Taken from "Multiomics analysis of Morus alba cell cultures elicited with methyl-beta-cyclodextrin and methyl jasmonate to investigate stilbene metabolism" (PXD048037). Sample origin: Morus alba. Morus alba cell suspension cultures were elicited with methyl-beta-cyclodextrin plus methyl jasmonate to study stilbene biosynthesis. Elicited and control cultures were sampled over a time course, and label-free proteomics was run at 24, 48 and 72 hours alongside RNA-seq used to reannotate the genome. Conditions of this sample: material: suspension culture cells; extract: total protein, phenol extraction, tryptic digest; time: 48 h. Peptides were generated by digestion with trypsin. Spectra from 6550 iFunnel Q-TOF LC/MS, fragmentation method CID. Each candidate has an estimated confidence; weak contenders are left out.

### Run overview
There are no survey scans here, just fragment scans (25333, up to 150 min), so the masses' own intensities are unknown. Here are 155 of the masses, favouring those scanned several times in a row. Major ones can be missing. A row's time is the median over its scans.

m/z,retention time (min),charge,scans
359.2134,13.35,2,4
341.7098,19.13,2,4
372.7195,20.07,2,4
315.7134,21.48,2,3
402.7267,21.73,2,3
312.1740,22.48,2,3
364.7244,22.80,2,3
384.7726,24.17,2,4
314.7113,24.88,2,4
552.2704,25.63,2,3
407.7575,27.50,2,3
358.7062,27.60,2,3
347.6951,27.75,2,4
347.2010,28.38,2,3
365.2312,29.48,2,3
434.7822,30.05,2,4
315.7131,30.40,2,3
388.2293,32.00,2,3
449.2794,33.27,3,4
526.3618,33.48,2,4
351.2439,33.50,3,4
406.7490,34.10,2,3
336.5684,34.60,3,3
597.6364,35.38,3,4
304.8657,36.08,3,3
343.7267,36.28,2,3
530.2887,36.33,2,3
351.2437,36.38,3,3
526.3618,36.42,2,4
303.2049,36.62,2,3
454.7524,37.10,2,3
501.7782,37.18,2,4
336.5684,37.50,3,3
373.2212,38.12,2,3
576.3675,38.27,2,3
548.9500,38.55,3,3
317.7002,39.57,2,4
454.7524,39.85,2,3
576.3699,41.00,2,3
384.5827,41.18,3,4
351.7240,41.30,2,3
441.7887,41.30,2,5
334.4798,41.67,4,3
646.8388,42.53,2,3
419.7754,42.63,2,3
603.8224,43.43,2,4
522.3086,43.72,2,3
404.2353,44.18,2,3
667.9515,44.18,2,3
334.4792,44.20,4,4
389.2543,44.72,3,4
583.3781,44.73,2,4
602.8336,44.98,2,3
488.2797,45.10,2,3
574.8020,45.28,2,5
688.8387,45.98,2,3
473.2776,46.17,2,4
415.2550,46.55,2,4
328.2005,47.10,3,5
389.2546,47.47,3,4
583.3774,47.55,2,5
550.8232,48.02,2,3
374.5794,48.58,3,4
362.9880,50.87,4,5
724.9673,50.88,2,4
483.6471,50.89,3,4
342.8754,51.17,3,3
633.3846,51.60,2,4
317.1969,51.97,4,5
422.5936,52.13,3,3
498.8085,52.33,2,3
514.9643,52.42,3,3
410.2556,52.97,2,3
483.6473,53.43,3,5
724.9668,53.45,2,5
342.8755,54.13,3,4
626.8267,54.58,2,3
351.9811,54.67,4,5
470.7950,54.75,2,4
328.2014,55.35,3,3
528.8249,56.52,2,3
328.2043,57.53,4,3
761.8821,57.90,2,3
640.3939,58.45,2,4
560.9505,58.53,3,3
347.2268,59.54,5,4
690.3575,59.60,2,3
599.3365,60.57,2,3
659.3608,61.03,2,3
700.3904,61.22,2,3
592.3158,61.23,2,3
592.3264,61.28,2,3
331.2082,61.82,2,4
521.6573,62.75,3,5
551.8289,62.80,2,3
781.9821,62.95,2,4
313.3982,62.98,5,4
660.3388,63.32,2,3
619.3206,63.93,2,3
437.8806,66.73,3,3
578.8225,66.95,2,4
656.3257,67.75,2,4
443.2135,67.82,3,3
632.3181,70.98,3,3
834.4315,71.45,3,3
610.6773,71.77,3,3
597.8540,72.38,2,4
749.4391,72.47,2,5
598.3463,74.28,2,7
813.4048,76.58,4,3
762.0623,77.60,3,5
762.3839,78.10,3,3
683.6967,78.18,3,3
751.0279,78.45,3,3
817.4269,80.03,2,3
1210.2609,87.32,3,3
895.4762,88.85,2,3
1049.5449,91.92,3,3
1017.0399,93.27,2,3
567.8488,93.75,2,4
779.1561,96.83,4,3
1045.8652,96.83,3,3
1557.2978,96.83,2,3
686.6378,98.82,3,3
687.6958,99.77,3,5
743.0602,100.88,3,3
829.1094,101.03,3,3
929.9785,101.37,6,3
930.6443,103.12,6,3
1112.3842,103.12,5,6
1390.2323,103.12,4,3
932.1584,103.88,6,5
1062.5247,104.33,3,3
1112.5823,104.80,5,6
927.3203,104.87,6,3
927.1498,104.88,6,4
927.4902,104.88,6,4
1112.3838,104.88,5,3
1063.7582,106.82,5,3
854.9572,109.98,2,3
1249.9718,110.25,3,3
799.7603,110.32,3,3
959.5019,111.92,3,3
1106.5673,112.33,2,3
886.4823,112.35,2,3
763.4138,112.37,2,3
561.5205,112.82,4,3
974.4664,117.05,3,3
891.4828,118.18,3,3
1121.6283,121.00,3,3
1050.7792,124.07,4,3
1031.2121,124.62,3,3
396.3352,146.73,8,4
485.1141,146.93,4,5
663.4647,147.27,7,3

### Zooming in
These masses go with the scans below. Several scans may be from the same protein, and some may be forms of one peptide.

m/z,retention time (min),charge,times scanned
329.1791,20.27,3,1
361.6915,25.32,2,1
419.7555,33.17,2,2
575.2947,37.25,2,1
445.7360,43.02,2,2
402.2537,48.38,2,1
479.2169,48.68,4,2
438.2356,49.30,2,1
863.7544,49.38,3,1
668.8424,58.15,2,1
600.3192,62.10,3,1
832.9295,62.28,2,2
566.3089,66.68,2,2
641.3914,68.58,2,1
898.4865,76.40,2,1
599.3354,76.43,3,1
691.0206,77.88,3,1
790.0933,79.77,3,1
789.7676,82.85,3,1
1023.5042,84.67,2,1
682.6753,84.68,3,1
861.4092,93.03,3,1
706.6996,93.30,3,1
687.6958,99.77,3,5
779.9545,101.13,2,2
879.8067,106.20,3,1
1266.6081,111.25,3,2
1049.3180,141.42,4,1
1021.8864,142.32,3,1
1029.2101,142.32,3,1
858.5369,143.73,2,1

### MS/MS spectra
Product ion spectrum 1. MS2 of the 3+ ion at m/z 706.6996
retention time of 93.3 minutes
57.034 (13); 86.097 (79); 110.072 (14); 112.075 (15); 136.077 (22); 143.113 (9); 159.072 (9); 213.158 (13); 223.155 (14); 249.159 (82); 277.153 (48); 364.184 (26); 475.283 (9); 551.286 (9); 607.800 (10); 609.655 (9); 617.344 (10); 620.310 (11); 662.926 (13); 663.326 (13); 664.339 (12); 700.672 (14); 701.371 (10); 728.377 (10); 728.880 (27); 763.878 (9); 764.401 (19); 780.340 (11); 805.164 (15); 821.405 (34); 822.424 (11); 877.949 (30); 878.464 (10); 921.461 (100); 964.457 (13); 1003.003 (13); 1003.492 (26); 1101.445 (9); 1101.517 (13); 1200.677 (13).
Identified fragments:
m/z 86.097: immonium L/I
m/z 110.072: immonium H
m/z 136.077: immonium Y
m/z 249.159: a2
m/z 277.153: b2
m/z 364.184: b3
m/z 607.800: y10^2+
m/z 620.310: y5
m/z 663.326: b6
m/z 664.339: y11^2+
m/z 728.377: y13^2+
m/z 780.340: y6
m/z 821.405: y15^2+
m/z 877.949: y16^2+
m/z 921.461: y17^2+
m/z 964.457: y8
m/z 1003.003: y18^2+
m/z 1101.517: y9
Candidates:
1. LYSLDAGAIIHALC[Carbamidomethyl]FSPNR | 0.99

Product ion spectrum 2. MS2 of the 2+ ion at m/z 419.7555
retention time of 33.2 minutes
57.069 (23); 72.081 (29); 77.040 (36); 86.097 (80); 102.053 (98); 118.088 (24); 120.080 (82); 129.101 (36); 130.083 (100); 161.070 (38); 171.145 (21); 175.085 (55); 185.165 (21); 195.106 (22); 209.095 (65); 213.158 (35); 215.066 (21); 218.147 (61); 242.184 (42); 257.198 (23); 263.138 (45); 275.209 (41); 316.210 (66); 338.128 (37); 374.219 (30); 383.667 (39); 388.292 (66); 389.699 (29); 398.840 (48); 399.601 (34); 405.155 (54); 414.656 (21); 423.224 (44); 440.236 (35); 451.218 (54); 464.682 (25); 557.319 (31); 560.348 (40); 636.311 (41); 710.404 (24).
Identified fragments:
m/z 86.097: immonium L/I
m/z 129.101: y1-H2O
m/z 209.095: b2
m/z 257.198: y2-H2O
m/z 275.209: y2
m/z 338.128: b3
m/z 388.292: y3
m/z 423.224: a4
m/z 451.218: b4
Candidates:
1. [Gln->pyro-Glu]-QPEILKK | 0.98

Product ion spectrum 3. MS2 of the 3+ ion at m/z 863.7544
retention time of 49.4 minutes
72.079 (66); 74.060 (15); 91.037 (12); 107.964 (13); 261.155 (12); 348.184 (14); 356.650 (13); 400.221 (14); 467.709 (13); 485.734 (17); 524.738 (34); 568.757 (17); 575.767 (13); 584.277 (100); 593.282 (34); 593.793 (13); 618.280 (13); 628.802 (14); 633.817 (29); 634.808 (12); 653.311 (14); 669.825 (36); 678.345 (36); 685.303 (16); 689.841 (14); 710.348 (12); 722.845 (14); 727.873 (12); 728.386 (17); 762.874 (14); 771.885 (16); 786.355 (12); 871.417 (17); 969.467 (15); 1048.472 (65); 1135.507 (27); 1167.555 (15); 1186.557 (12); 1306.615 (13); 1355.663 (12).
Identified fragments:
m/z 72.079: immonium V
m/z 74.060: y1^2+
m/z 261.155: y3
m/z 348.184: y4
m/z 400.221: b4
m/z 467.709: y10-NH3^2+
m/z 485.734: b10^2+
m/z 524.738: y11^2+
m/z 584.277: b12-H2O^2+
m/z 593.282: b12^2+
m/z 633.817: b13-H2O^2+
m/z 653.311: y14^2+
m/z 669.825: b14-NH3^2+
m/z 678.345: b14^2+
m/z 727.873: b15^2+
m/z 762.874: b16-NH3^2+
m/z 871.417: b9
m/z 1048.472: y11
m/z 1135.507: y12
m/z 1167.555: b12-H2O
m/z 1355.663: b14
Candidates:
1. NTLAGHGGYVNTVAVSPDGSLC[Carbamidomethyl]ASGGK | 0.90

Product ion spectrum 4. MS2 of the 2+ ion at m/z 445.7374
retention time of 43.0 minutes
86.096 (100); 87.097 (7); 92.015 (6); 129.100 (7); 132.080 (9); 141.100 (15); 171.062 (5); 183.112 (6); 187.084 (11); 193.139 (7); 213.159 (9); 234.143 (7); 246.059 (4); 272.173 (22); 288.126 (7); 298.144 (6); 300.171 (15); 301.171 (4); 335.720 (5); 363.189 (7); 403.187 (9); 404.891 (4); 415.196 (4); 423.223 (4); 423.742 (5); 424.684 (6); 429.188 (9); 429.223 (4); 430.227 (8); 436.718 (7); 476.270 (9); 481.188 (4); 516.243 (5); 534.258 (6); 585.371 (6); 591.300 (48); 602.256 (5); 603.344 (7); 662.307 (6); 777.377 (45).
Identified fragments:
m/z 86.096: immonium L/I
m/z 234.143: y2
m/z 272.173: a2
m/z 300.171: b2
m/z 363.189: y3
m/z 415.196: b3
m/z 476.270: y4
m/z 591.300: y5
m/z 777.377: y6
Candidates:
1. IWDLESK | 0.99

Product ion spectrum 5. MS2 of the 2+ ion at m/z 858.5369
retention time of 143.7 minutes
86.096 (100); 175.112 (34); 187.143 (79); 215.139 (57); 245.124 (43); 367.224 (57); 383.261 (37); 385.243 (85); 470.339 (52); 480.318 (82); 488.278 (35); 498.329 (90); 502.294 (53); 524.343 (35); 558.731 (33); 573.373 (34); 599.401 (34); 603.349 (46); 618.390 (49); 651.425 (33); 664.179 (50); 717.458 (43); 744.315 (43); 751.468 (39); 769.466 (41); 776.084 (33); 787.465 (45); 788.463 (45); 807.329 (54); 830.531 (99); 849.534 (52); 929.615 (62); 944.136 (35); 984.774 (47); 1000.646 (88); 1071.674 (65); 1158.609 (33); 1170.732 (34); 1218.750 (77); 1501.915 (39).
Identified fragments:
m/z 86.096: immonium L/I
m/z 187.143: a2
m/z 215.139: b2
m/z 385.243: b4
m/z 480.318: b5-H2O
m/z 498.329: b5
m/z 618.390: y6
m/z 717.458: y7
m/z 751.468: y15^2+
m/z 769.466: b8-H2O
m/z 787.465: b8
m/z 788.463: b8 13C
m/z 830.531: y8
m/z 849.534: precursor-H2O^2+
m/z 929.615: y9
m/z 1000.646: y10
m/z 1071.674: y11
m/z 1218.750: y12
m/z 1501.915: y15
Candidates:
1. TLLGLFAAVIVATVISK | 0.99

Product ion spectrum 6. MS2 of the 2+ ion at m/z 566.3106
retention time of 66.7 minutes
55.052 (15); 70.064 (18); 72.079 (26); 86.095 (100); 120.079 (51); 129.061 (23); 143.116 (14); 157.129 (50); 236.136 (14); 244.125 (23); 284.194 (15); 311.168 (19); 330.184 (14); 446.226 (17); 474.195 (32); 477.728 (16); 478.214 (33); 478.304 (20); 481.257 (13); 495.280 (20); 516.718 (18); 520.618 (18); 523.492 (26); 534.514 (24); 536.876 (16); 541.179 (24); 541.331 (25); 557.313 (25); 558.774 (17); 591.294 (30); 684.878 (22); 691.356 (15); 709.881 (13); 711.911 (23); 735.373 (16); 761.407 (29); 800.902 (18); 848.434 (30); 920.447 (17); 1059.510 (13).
Identified fragments:
m/z 72.079: immonium V
m/z 86.095: immonium L/I
m/z 143.116: a2
m/z 284.194: b3
m/z 478.214: y4
m/z 481.257: y9^2+
m/z 541.331: b6
m/z 557.313: precursor-H2O^2+
m/z 591.294: y5
m/z 761.407: y7
m/z 848.434: y8
Candidates:
1. LGLSAVIMGS[Formyl]R | 0.85

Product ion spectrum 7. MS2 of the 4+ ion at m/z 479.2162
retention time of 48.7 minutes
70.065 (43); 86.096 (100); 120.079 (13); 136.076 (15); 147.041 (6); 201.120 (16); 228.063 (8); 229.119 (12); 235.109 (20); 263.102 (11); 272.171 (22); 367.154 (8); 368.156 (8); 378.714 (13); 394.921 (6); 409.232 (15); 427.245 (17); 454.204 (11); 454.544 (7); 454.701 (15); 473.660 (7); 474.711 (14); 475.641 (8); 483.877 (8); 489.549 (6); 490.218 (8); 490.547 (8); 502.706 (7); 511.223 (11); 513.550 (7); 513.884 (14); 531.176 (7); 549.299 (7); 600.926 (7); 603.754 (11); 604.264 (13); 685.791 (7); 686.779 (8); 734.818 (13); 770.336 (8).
Identified fragments: -
Candidates: not identified

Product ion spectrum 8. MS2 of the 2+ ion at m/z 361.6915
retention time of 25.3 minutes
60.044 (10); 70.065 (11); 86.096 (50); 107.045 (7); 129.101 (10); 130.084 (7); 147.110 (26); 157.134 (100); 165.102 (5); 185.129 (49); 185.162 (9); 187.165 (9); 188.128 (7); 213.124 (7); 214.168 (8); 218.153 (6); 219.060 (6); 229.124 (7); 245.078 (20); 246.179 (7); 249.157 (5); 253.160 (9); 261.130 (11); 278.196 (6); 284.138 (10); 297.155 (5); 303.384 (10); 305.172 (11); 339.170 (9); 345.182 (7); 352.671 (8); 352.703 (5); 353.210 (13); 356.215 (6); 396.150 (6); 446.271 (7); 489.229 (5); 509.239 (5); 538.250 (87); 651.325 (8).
Identified fragments: -
Candidates: unidentified

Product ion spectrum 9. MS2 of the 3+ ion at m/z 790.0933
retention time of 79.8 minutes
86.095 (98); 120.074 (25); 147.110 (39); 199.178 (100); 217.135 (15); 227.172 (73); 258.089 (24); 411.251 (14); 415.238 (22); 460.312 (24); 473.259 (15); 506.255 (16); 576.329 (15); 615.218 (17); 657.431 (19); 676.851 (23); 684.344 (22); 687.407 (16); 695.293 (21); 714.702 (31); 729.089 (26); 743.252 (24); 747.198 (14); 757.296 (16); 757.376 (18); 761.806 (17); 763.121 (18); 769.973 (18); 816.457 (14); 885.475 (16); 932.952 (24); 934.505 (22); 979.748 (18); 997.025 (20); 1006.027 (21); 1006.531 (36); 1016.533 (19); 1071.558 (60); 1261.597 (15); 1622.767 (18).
Identified fragments:
m/z 86.095: immonium L/I
m/z 147.110: y1
m/z 199.178: a2
m/z 227.172: b2
m/z 258.089: internal C[Carbamidomethyl]P
m/z 415.238: b4
m/z 460.312: y4
m/z 473.259: y8^2+
m/z 714.702: y20^3+
m/z 816.457: y7
m/z 997.025: y19-H2O^2+
m/z 1006.027: y19^2+
m/z 1006.531: y19^2+ 13C
m/z 1016.533: y9
m/z 1071.558: y20^2+
Candidates:
1. LIMGSVSN[Deamidated]HVISLAEC[Carbamidomethyl]PVTIVK | 0.75

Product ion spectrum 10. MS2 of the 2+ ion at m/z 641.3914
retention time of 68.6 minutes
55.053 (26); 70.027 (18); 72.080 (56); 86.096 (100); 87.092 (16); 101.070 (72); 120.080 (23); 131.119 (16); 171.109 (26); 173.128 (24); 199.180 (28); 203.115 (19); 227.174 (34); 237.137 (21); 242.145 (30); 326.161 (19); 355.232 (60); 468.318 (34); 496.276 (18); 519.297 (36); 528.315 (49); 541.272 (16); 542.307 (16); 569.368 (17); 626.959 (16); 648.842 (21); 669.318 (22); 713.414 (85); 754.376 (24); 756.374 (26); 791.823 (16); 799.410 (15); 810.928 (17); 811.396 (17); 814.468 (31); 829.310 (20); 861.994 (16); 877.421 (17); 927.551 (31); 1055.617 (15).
Identified fragments:
m/z 72.080: immonium V
m/z 86.096: immonium L/I
m/z 101.070: immonium Q
m/z 199.180: a2
m/z 227.174: b2
m/z 355.232: b3
m/z 468.318: b4
m/z 519.297: y9-H2O^2+
m/z 528.315: y9^2+
m/z 569.368: b5
m/z 713.414: y6
m/z 814.468: y7
m/z 927.551: y8
m/z 1055.617: y9
Candidates:
1. LLQLTPEQVLK | 0.90

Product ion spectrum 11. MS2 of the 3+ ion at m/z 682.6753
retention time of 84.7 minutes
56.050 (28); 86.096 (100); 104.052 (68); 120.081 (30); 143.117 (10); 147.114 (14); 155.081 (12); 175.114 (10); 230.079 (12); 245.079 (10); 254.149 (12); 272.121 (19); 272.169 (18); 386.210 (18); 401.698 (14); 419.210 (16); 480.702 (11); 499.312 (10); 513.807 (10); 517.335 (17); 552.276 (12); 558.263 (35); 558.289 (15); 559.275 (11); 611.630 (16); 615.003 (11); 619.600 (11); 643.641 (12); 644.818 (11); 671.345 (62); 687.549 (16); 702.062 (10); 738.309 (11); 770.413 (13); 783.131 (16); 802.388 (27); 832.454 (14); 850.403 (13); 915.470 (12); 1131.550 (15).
Identified fragments:
m/z 86.096: immonium L/I
m/z 104.052: immonium M
m/z 120.081: immonium F
m/z 230.079: internal ND
m/z 272.121: b3
m/z 272.169: y2
m/z 386.210: y3
m/z 401.698: y7^2+
m/z 558.263: y5
m/z 671.345: y6
m/z 802.388: y7
m/z 915.470: y8
m/z 1131.550: b10
Candidates:
1. EAAFQIINDELMLDGNPR | 0.90

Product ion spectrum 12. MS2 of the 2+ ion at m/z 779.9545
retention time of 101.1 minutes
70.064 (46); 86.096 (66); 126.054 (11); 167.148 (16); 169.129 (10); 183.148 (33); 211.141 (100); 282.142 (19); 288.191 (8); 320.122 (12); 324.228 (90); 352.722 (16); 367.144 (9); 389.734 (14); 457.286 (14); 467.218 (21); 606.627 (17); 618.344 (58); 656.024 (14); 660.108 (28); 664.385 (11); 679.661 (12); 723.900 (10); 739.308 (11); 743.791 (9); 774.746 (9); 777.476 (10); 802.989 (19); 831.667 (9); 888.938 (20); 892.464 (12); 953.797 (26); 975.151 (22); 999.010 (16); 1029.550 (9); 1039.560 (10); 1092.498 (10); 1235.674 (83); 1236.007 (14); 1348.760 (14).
Identified fragments:
m/z 70.064: immonium P
m/z 86.096: immonium L/I
m/z 183.148: a2
m/z 211.141: b2
m/z 324.228: b3
m/z 618.344: y11^2+
m/z 664.385: y6
m/z 777.476: y7
m/z 1039.560: y9
m/z 1235.674: y11
m/z 1348.760: y12
Candidates:
1. IPIPVFDLYGVGLR | 0.70

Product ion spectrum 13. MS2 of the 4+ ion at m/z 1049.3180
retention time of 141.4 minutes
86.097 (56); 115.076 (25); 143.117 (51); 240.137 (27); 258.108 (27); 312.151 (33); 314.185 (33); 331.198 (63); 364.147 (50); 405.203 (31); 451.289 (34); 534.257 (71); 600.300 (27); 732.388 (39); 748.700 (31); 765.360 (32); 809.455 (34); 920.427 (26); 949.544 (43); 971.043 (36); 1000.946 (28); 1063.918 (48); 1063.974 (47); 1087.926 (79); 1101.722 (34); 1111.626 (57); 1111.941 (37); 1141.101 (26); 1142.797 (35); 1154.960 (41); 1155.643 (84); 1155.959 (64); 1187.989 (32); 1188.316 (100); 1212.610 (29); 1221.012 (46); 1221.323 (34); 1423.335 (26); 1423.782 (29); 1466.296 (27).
Identified fragments:
m/z 86.097: immonium L/I
m/z 143.117: a2
m/z 240.137: b3-H2O
m/z 258.108: internal AAD
m/z 331.198: y3
m/z 534.257: b5
m/z 732.388: b7
m/z 1063.918: y28^3+
m/z 1154.960: y31^3+
m/z 1187.989: y32^3+
m/z 1188.316: y32^3+ 13C
m/z 1221.012: y33^3+
Candidates:
1. GISEFVVMAADTEPLEILLHLPLLAEDKNVPYVFVPSK | 0.60

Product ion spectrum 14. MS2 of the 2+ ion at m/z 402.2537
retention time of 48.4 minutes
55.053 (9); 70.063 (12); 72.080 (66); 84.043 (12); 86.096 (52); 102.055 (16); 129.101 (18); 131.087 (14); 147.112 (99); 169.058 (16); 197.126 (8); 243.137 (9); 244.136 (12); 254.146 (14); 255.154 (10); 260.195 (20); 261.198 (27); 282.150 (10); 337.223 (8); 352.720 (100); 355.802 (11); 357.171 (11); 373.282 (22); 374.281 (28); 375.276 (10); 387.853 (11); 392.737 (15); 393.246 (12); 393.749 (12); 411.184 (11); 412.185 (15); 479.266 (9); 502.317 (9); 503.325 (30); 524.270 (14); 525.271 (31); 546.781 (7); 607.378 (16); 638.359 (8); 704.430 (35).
Identified fragments:
m/z 70.063: immonium P
m/z 72.080: immonium V
m/z 86.096: immonium L/I
m/z 129.101: y1-H2O
m/z 147.112: y1
m/z 197.126: b2
m/z 352.720: y6^2+
m/z 393.246: y3
m/z 607.378: y5
m/z 704.430: y6
Candidates:
1. VPTIFVK | 0.90

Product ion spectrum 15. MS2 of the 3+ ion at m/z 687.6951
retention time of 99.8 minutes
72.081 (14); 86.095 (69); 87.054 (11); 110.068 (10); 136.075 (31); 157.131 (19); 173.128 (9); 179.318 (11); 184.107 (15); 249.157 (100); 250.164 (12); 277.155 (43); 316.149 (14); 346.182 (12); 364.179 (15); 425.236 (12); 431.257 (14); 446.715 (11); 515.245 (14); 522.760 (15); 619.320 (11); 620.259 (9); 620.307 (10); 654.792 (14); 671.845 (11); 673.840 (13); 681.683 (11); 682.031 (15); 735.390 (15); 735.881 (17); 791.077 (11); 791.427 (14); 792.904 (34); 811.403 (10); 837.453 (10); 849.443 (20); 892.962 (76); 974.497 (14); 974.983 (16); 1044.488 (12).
Compared with scan 1, this peptide measures about 57.01 Da lighter. The peaks in common include scan 1's b2 and y5. Moved by the same mass, divided by the ion's charge: scan 1's y15^2+ to 792.904, y16^2+ to 849.443, y17^2+ to 892.962, y18^2+ to 974.497.
Identified fragments:
m/z 86.095: immonium L/I
m/z 136.075: immonium Y
m/z 249.157: a2
m/z 277.155: b2
m/z 316.149: internal SLD
m/z 346.182: b3-H2O
m/z 522.760: y9^2+
m/z 620.307: y5
m/z 681.683: precursor-H2O^3+
m/z 735.390: y14^2+
m/z 792.904: y15^2+
m/z 849.443: y16^2+
m/z 892.962: y17^2+
m/z 974.497: y18^2+
Candidates:
1. LYSLDAGAIIHALCFSPNR | 0.90

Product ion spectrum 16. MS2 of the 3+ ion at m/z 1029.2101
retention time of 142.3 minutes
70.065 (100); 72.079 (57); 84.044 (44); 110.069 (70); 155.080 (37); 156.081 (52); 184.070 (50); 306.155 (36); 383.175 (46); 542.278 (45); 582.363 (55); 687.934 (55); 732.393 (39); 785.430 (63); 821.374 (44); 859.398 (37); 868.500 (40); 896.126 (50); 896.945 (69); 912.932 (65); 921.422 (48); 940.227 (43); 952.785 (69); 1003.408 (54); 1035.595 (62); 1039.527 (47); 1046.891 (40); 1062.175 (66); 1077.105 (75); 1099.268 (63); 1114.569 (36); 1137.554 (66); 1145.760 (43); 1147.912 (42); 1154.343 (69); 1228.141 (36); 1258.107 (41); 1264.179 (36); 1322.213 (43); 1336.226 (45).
Identified fragments:
m/z 70.065: immonium P
m/z 72.079: immonium V
m/z 84.044: immonium E-H2O
m/z 110.069: immonium H
m/z 687.934: y12^2+
m/z 732.393: b7
m/z 785.430: y7
m/z 868.500: y15^2+
m/z 1035.595: y9
Candidates:
1. GISEFVVMAADTEPLEILLHLPLLAEDK with a sodium ion in place of a proton (+21.982 Da) (unlocalised) | 0.40

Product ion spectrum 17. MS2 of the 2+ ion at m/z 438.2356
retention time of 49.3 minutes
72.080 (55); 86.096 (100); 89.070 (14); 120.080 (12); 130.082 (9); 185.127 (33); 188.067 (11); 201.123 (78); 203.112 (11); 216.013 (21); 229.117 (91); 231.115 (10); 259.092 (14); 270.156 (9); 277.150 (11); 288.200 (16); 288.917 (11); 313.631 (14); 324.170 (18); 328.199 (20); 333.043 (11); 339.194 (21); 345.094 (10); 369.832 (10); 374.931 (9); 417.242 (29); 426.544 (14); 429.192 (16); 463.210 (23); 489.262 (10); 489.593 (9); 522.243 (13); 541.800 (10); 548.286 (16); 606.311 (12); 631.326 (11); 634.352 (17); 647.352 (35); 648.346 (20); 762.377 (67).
Identified fragments:
m/z 72.080: immonium V
m/z 86.096: immonium L/I
m/z 201.123: a2
m/z 229.117: b2
m/z 231.115: internal VM
m/z 288.200: y2
m/z 417.242: y3
m/z 548.286: y4
m/z 647.352: y5
m/z 762.377: y6
Candidates:
1. LDVMELR | 0.99

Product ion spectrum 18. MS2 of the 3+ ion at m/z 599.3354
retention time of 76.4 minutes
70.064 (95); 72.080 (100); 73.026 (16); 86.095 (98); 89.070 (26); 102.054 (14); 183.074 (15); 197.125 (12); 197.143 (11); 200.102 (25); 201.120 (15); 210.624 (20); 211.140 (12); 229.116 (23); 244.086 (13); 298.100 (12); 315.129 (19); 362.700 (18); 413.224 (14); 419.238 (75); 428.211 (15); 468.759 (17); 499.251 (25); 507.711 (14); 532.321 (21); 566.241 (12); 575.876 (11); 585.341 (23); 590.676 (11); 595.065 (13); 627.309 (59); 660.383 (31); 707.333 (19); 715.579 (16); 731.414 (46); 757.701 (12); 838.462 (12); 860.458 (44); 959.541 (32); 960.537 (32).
Identified fragments:
m/z 70.064: immonium P
m/z 72.080: immonium V
m/z 86.095: immonium L/I
m/z 102.054: immonium E
m/z 183.074: b2-NH3
m/z 200.102: b2
m/z 229.116: internal DL
m/z 298.100: b3-NH3
m/z 315.129: b3
m/z 419.238: y3
m/z 428.211: b4
m/z 499.251: b5
m/z 532.321: y4
m/z 585.341: y10^2+
m/z 627.309: b6
m/z 660.383: y5
m/z 707.333: b7-NH3
m/z 731.414: y6
m/z 860.458: y7
m/z 959.541: y8
m/z 960.537: y8 13C
Candidates:
1. AQDLAQPLVEAQIPFR | 0.90

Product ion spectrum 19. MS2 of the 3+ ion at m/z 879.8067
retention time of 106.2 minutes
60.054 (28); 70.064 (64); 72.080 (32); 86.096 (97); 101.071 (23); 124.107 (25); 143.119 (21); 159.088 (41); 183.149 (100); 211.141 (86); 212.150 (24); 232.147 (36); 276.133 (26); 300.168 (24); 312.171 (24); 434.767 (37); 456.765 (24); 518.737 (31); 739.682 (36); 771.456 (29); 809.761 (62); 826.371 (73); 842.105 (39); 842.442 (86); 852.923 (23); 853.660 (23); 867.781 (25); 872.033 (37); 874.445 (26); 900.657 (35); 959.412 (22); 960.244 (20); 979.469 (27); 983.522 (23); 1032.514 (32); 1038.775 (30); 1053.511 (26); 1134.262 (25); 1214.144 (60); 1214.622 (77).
Identified fragments:
m/z 70.064: immonium P
m/z 72.080: immonium V
m/z 86.096: immonium L/I
m/z 101.071: immonium Q
m/z 183.149: a2
m/z 211.141: b2
m/z 518.737: y9-NH3^2+
m/z 809.761: y22^3+
m/z 826.371: y7
m/z 842.105: y23^3+
m/z 842.442: y23^3+ 13C
m/z 1053.511: y9
m/z 1214.144: y22^2+
Candidates:
1. LPPGPIPVPVFGNWLQVGDDLNHR | 0.60

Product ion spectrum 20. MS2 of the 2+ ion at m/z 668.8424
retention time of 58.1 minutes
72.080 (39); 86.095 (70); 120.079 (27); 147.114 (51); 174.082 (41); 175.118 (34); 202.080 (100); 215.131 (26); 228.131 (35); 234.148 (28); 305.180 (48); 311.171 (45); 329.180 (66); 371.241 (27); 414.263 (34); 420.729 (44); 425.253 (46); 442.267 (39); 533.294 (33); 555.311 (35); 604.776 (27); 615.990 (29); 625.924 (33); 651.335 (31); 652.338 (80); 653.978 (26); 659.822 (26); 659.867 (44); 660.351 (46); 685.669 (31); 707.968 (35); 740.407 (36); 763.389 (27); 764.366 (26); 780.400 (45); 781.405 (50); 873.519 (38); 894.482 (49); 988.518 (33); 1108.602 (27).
Identified fragments:
m/z 72.080: immonium V
m/z 86.095: immonium L/I
m/z 120.079: immonium F
m/z 147.114: y1
m/z 202.080: b2
m/z 234.148: y2
m/z 305.180: y3
m/z 533.294: y5
m/z 873.519: y8
m/z 988.518: y9
Candidates:
1. SNFDQLVEVASK | 0.99
Probably co-isolated: INTLLQGYSGIR (2+), giving y1 175.118, b3 329.180, b4 442.267, y6 652.338, y7 780.400

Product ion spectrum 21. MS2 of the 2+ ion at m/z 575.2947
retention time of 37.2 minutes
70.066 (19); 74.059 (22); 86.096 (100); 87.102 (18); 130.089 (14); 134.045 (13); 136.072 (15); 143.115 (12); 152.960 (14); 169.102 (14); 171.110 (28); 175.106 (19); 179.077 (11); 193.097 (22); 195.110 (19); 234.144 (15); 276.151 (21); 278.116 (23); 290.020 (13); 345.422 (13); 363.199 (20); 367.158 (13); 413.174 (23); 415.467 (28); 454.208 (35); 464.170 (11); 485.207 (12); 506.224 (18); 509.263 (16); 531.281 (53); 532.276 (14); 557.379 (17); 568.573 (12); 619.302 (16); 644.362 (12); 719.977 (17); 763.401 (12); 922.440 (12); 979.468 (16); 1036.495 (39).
Identified fragments:
m/z 70.066: immonium P
m/z 86.096: immonium L/I
m/z 130.089: y1-NH3
m/z 136.072: immonium Y
m/z 143.115: a2
m/z 171.110: b2
m/z 234.144: y2
m/z 506.224: b5
m/z 531.281: y5
m/z 619.302: b6
m/z 644.362: y6
m/z 922.440: y8
m/z 979.468: y9
m/z 1036.495: y10
Candidates:
1. LGGYDIPAESK | 0.99

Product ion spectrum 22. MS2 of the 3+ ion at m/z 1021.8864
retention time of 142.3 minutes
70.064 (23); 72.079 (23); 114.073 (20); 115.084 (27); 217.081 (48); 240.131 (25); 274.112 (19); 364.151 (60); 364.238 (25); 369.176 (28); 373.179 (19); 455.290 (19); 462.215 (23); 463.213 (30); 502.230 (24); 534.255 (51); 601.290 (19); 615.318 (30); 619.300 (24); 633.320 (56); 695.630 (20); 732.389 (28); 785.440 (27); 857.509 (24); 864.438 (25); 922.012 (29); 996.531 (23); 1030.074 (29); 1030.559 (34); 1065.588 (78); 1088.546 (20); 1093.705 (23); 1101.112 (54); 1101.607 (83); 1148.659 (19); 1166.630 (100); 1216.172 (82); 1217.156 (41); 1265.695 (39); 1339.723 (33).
Identified fragments:
m/z 70.064: immonium P
m/z 72.079: immonium V
m/z 217.081: internal SE
m/z 240.131: b3-H2O
m/z 364.151: internal SEF
m/z 369.176: b4-H2O
m/z 373.179: y3-H2O
m/z 462.215: y4
m/z 534.255: b5
m/z 615.318: b6-H2O
m/z 633.320: b6
m/z 732.389: b7
m/z 785.440: y7
m/z 857.509: y15^2+
m/z 1030.074: y18^2+
m/z 1065.588: y19^2+
m/z 1101.112: y20^2+
m/z 1101.607: y20^2+ 13C
m/z 1148.659: y10
m/z 1166.630: y21^2+
m/z 1216.172: y22^2+
m/z 1265.695: y23^2+
Candidates:
1. GISEFVVMAADTEPLEILLHLPLLAEDK | 0.90

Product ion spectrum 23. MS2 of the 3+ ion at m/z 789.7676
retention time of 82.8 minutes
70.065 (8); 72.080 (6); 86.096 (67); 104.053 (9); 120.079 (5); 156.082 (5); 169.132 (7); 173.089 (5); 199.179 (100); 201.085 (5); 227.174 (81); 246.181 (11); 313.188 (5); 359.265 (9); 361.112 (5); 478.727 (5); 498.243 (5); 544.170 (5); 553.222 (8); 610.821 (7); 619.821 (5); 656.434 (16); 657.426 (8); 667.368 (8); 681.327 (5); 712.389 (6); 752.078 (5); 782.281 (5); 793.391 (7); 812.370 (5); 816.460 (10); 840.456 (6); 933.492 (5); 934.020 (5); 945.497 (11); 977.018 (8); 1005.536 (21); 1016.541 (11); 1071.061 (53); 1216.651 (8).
Identified fragments:
m/z 70.065: immonium P
m/z 72.080: immonium V
m/z 86.096: immonium L/I
m/z 104.053: immonium M
m/z 199.179: a2
m/z 201.085: internal AE
m/z 227.174: b2
m/z 246.181: y2
m/z 359.265: y3
m/z 610.821: b12-H2O^2+
m/z 619.821: b12^2+
m/z 656.434: y6
m/z 667.368: b13-H2O^2+
m/z 816.460: y7
m/z 840.456: y15^2+
m/z 933.492: y17^2+
m/z 945.497: y8
m/z 977.018: y18^2+
m/z 1005.536: y19^2+
m/z 1016.541: y9
m/z 1071.061: y20^2+
m/z 1216.651: y11
Candidates:
1. LIMGSVSNHVISLAEC[Carbamidomethyl]PVTIVK | 0.99

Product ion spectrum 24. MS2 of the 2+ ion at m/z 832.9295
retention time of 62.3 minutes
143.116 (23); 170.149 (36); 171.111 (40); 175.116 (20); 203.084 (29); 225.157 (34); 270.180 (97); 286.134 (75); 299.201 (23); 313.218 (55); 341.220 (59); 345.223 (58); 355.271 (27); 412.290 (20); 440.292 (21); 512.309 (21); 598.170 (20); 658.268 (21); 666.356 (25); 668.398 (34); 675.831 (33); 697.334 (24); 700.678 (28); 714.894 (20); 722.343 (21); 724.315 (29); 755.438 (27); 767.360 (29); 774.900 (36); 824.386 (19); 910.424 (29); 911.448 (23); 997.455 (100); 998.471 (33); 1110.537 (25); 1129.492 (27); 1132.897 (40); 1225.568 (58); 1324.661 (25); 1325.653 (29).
Identified fragments:
m/z 143.116: a2
m/z 171.111: b2
m/z 175.116: y1
m/z 270.180: b3
m/z 341.220: b4
m/z 345.223: y3
m/z 412.290: a5
m/z 440.292: b5
m/z 666.356: y6
m/z 668.398: b7
m/z 755.438: b8
m/z 910.424: y8
m/z 997.455: y9
m/z 1110.537: y10
m/z 1225.568: y11
Candidates:
1. IGVAVDLSDESAYAVR | 0.99

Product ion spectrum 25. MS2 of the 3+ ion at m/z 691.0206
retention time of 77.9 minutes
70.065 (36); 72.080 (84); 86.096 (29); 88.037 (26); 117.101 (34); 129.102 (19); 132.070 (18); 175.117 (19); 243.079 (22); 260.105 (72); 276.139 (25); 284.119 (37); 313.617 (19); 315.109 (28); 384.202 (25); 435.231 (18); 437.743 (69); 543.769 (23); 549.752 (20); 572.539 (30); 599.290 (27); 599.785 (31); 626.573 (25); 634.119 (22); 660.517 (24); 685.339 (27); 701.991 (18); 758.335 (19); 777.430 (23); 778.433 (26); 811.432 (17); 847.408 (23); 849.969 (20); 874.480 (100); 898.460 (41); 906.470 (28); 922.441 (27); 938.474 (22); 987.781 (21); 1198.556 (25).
Identified fragments:
m/z 70.065: immonium P
m/z 72.080: immonium V
m/z 86.096: immonium L/I
m/z 175.117: y1
m/z 260.105: b2
m/z 435.231: internal PSHI
m/z 437.743: y8^2+
m/z 599.290: b10^2+
m/z 685.339: precursor-NH3^3+
m/z 777.430: y7
m/z 874.480: y8
m/z 906.470: y16^2+
m/z 922.441: b8
Candidates:
1. VC[Carbamidomethyl]PSHILDFQPGEAFVVR | 0.90

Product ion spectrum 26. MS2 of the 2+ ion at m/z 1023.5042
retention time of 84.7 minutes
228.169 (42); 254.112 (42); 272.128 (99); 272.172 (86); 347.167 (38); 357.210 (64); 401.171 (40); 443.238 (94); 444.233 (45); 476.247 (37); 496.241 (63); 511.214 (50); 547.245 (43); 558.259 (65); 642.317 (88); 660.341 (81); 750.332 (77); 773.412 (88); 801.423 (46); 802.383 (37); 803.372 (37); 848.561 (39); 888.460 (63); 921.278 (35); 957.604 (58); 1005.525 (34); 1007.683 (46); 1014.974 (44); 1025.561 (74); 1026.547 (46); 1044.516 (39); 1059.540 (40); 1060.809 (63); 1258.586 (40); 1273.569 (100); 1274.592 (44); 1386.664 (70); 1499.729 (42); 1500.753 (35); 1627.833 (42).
The same neutral mass as scan 11, in a different charge state and at about the same time. Recurring here: that scan's b3, y2, y5 and y7.
Identified fragments:
m/z 254.112: b3-H2O
m/z 272.128: b3
m/z 272.172: y2
m/z 443.238: y4
m/z 547.245: b5
m/z 558.259: y5
m/z 642.317: b6-H2O
m/z 660.341: b6
m/z 773.412: b7
m/z 802.383: y7
m/z 1014.974: precursor-NH3^2+
m/z 1044.516: y9
m/z 1273.569: y11
m/z 1386.664: y12
m/z 1499.729: y13
m/z 1627.833: y14
Candidates:
1. EAAFQIINDELMLDGNPR | 0.99

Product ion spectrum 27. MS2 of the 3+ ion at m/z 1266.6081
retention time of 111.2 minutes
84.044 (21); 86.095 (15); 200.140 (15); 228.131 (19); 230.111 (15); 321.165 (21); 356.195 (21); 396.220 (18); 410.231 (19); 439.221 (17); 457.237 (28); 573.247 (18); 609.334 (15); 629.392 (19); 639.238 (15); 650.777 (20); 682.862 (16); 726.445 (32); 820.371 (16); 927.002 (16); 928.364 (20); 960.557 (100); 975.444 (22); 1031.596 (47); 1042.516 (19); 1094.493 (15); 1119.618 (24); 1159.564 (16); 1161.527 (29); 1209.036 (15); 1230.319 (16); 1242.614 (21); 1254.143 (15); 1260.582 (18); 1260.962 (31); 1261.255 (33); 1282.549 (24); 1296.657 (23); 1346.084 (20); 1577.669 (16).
Identified fragments: -
Candidates: no confident match

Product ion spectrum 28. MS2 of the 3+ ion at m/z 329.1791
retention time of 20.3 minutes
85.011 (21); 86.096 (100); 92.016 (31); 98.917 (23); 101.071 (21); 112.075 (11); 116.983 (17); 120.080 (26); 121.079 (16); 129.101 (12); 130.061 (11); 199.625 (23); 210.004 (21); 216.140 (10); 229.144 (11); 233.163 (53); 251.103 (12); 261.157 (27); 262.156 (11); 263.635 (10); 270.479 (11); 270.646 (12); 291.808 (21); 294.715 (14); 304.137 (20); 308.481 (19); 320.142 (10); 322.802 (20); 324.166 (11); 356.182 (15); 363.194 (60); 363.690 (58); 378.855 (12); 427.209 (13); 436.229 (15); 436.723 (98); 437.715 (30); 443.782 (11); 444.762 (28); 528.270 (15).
Identified fragments:
m/z 86.096: immonium L/I
m/z 101.071: immonium Q
m/z 120.080: immonium F
m/z 233.163: a2
m/z 261.157: b2
m/z 263.635: y4^2+
m/z 363.194: y6^2+
m/z 436.229: internal AQHV
m/z 436.723: y7^2+
Candidates:
1. LFAQHVDR | 0.80

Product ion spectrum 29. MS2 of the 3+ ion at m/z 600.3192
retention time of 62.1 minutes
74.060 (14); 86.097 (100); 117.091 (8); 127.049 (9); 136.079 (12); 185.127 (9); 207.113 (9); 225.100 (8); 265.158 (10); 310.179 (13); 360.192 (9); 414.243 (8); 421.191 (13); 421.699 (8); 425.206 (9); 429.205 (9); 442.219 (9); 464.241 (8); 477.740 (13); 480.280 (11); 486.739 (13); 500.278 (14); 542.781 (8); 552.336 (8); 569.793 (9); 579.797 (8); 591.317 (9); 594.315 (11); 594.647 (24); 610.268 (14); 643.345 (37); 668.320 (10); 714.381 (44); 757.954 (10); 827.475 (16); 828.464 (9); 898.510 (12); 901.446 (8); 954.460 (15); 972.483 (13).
Identified fragments:
m/z 74.060: y1^2+
m/z 86.097: immonium L/I
m/z 185.127: internal AL
m/z 310.179: y2
m/z 414.243: y7^2+
m/z 442.219: b8-H2O^2+
m/z 477.740: b9-H2O^2+
m/z 480.280: y4
m/z 486.739: b9^2+
m/z 500.278: y9^2+
m/z 569.793: b11-H2O^2+
m/z 594.315: precursor-H2O^3+
m/z 594.647: precursor-NH3^3+
m/z 643.345: y5
m/z 714.381: y6
m/z 827.475: y7
m/z 898.510: y8
m/z 901.446: b8
m/z 954.460: b9-H2O
m/z 972.483: b9
Candidates:
1. LFHETTATALAYGIYK | 0.99

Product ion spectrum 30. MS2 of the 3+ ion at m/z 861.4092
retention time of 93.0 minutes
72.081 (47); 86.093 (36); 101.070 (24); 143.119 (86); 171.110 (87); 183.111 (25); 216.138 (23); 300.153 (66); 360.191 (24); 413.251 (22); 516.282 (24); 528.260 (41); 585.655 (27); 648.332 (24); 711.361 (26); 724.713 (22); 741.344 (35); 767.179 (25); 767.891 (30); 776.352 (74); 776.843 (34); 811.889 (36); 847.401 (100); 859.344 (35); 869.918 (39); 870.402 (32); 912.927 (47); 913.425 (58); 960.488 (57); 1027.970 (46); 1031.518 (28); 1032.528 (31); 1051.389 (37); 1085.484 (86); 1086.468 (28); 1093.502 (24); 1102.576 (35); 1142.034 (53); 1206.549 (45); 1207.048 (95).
Identified fragments:
m/z 72.081: immonium V
m/z 101.070: immonium Q
m/z 143.119: a2
m/z 171.110: b2
m/z 300.153: b3
m/z 528.260: b5
m/z 811.889: y15^2+
m/z 847.401: y7
m/z 912.927: y17^2+
m/z 913.425: y17^2+ 13C
m/z 960.488: y8
m/z 1027.970: y19^2+
m/z 1031.518: y9
m/z 1032.528: y9 13C
m/z 1085.484: y20^2+
m/z 1102.576: y10
m/z 1142.034: y21^2+
m/z 1206.549: y22^2+
m/z 1207.048: y22^2+ 13C
Candidates:
1. AVELDTESDGAEIQAALAEWTGQR + a sodium ion in place of a proton (+21.982 Da) (site open) | 0.40

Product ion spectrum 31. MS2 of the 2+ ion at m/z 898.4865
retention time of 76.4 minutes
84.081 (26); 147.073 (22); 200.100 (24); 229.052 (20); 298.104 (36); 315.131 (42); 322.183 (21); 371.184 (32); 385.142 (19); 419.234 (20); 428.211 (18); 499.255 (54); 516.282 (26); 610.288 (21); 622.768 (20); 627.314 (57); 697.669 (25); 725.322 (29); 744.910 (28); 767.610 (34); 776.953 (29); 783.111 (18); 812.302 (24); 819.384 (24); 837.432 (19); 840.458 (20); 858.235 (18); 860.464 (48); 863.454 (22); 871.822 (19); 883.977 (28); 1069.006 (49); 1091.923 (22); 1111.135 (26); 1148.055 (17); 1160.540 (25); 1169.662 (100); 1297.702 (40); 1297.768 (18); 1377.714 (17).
The same neutral mass as scan 18, at another charge and at about the same time. Recurring here: that scan's b2, b3, b4, b5, b6, y3 and y7.
Identified fragments:
m/z 200.100: b2
m/z 298.104: b3-NH3
m/z 315.131: b3
m/z 322.183: y2
m/z 419.234: y3
m/z 428.211: b4
m/z 499.255: b5
m/z 610.288: b6-NH3
m/z 627.314: b6
m/z 837.432: b8
m/z 860.464: y7
m/z 1169.662: y10
m/z 1297.702: y11
m/z 1377.714: b13
Candidates:
1. AQDLAQPLVEAQIPFR | 0.99

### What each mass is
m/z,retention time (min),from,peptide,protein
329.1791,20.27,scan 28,LFAQHVDR (uncertain),"Uncharacterized protein (W9RSV6), if the peptide is right"
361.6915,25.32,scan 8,no label,-
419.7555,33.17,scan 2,[Gln->pyro-Glu]-QPEILKK,UspA domain-containing protein (W9RS34)
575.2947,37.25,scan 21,LGGYDIPAESK,C4H
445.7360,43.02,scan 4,IWDLESK,RACK1-like protein (A0A192GQJ1)
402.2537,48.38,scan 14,VPTIFVK,5'-methylthioadenosine/S-adenosylhomocysteine nucleosidase 2 (W9R224)
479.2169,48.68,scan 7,no label,-
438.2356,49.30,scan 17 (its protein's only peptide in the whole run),LDVMELR,Uncharacterized protein (W9QLQ3) (rests on one peptide)
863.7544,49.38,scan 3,NTLAGHGGYVNTVAVSPDGSLC[Carbamidomethyl]ASGGK,RACK1-like protein (A0A192GQJ1)
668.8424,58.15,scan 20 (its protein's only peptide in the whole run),SNFDQLVEVASK,Putative prefoldin subunit 5 (W9QRI5) (rests on one peptide)
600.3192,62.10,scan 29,LFHETTATALAYGIYK,Heat shock 70 kDa protein 15 (W9R6E1)
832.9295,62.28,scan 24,IGVAVDLSDESAYAVR,UspA domain-containing protein (W9SF43)
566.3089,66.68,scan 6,LGLSAVIMGS[Formyl]R,UspA domain-containing protein (W9SF43)
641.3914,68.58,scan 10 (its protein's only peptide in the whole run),LLQLTPEQVLK,COP9 signalosome complex subunit 7 (W9QI01) (rests on one peptide)
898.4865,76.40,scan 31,AQDLAQPLVEAQIPFR,a variant or close relative of UspA domain-containing protein (W9SF43)
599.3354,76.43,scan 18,AQDLAQPLVEAQIPFR,a variant or close relative of UspA domain-containing protein (W9SF43)
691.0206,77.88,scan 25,VC[Carbamidomethyl]PSHILDFQPGEAFVVR,Carbonic anhydrase (W9S1R3)
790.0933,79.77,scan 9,LIMGSVSN[Deamidated]HVISLAEC[Carbamidomethyl]PVTIVK (uncertain),"UspA domain-containing protein (W9RS34), if the peptide is right"
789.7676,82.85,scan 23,LIMGSVSNHVISLAEC[Carbamidomethyl]PVTIVK,UspA domain-containing protein (W9RS34)
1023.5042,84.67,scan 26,EAAFQIINDELMLDGNPR,a variant or close relative of Glutamate decarboxylase (W9RAV1)
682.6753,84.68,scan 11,EAAFQIINDELMLDGNPR,a variant or close relative of Glutamate decarboxylase (W9RAV1)
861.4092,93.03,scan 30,AVELDTESDGAEIQAALAEWTGQR with a sodium ion in place of a proton (+21.982 Da); the site is not settled (only a guess),"Glutaredoxin (W9SBA6), if the peptide is right"
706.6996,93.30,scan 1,LYSLDAGAIIHALC[Carbamidomethyl]FSPNR,RACK1-like protein (A0A192GQJ1)
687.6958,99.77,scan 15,LYSLDAGAIIHALCFSPNR,RACK1-like protein (A0A192GQJ1)
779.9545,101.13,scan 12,IPIPVFDLYGVGLR (uncertain),"5'-methylthioadenosine/S-adenosylhomocysteine nucleosidase 2 (W9R224), if the peptide is right"
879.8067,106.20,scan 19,LPPGPIPVPVFGNWLQVGDDLNHR (uncertain),"C4H, if the peptide is right"
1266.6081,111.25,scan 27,no label,-
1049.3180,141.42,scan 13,GISEFVVMAADTEPLEILLHLPLLAEDKNVPYVFVPSK (uncertain),"NHP2-like protein 1 (W9QUF8), if the peptide is right"
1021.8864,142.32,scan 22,GISEFVVMAADTEPLEILLHLPLLAEDK,NHP2-like protein 1 (W9QUF8)
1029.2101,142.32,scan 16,"GISEFVVMAADTEPLEILLHLPLLAEDK, carrying a sodium ion in place of a proton (+21.982 Da) at an undetermined site (only a guess)","NHP2-like protein 1 (W9QUF8), if the peptide is right"
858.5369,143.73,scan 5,TLLGLFAAVIVATVISK,C4H

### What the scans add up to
- Scans 1, 3, 4 and 15: 3 peptides of RACK1-like protein (A0A192GQJ1, Morus notabilis). These scans cover residues 190-216, 231-249 and 262-268 of its 330 residues.
- Scans 2 and 23: 2 peptides of UspA domain-containing protein (L484_023651, W9RS34, Morus notabilis). These scans cover residues 68-74 and 136-157 of its 164 residues. Scan 9 may belong here too.
- Scans 5 and 21: 2 peptides of Trans-cinnamate 4-monooxygenase (C4H, A0A068C5K8, Morus alba). These scans cover residues 9-25 and 385-395 of its 505 residues. Scan 19 may belong here too.
- Scans 6, 18, 24 and 31: 3 peptides of UspA domain-containing protein (L484_000044, W9SF43, Morus notabilis) or of its close relatives.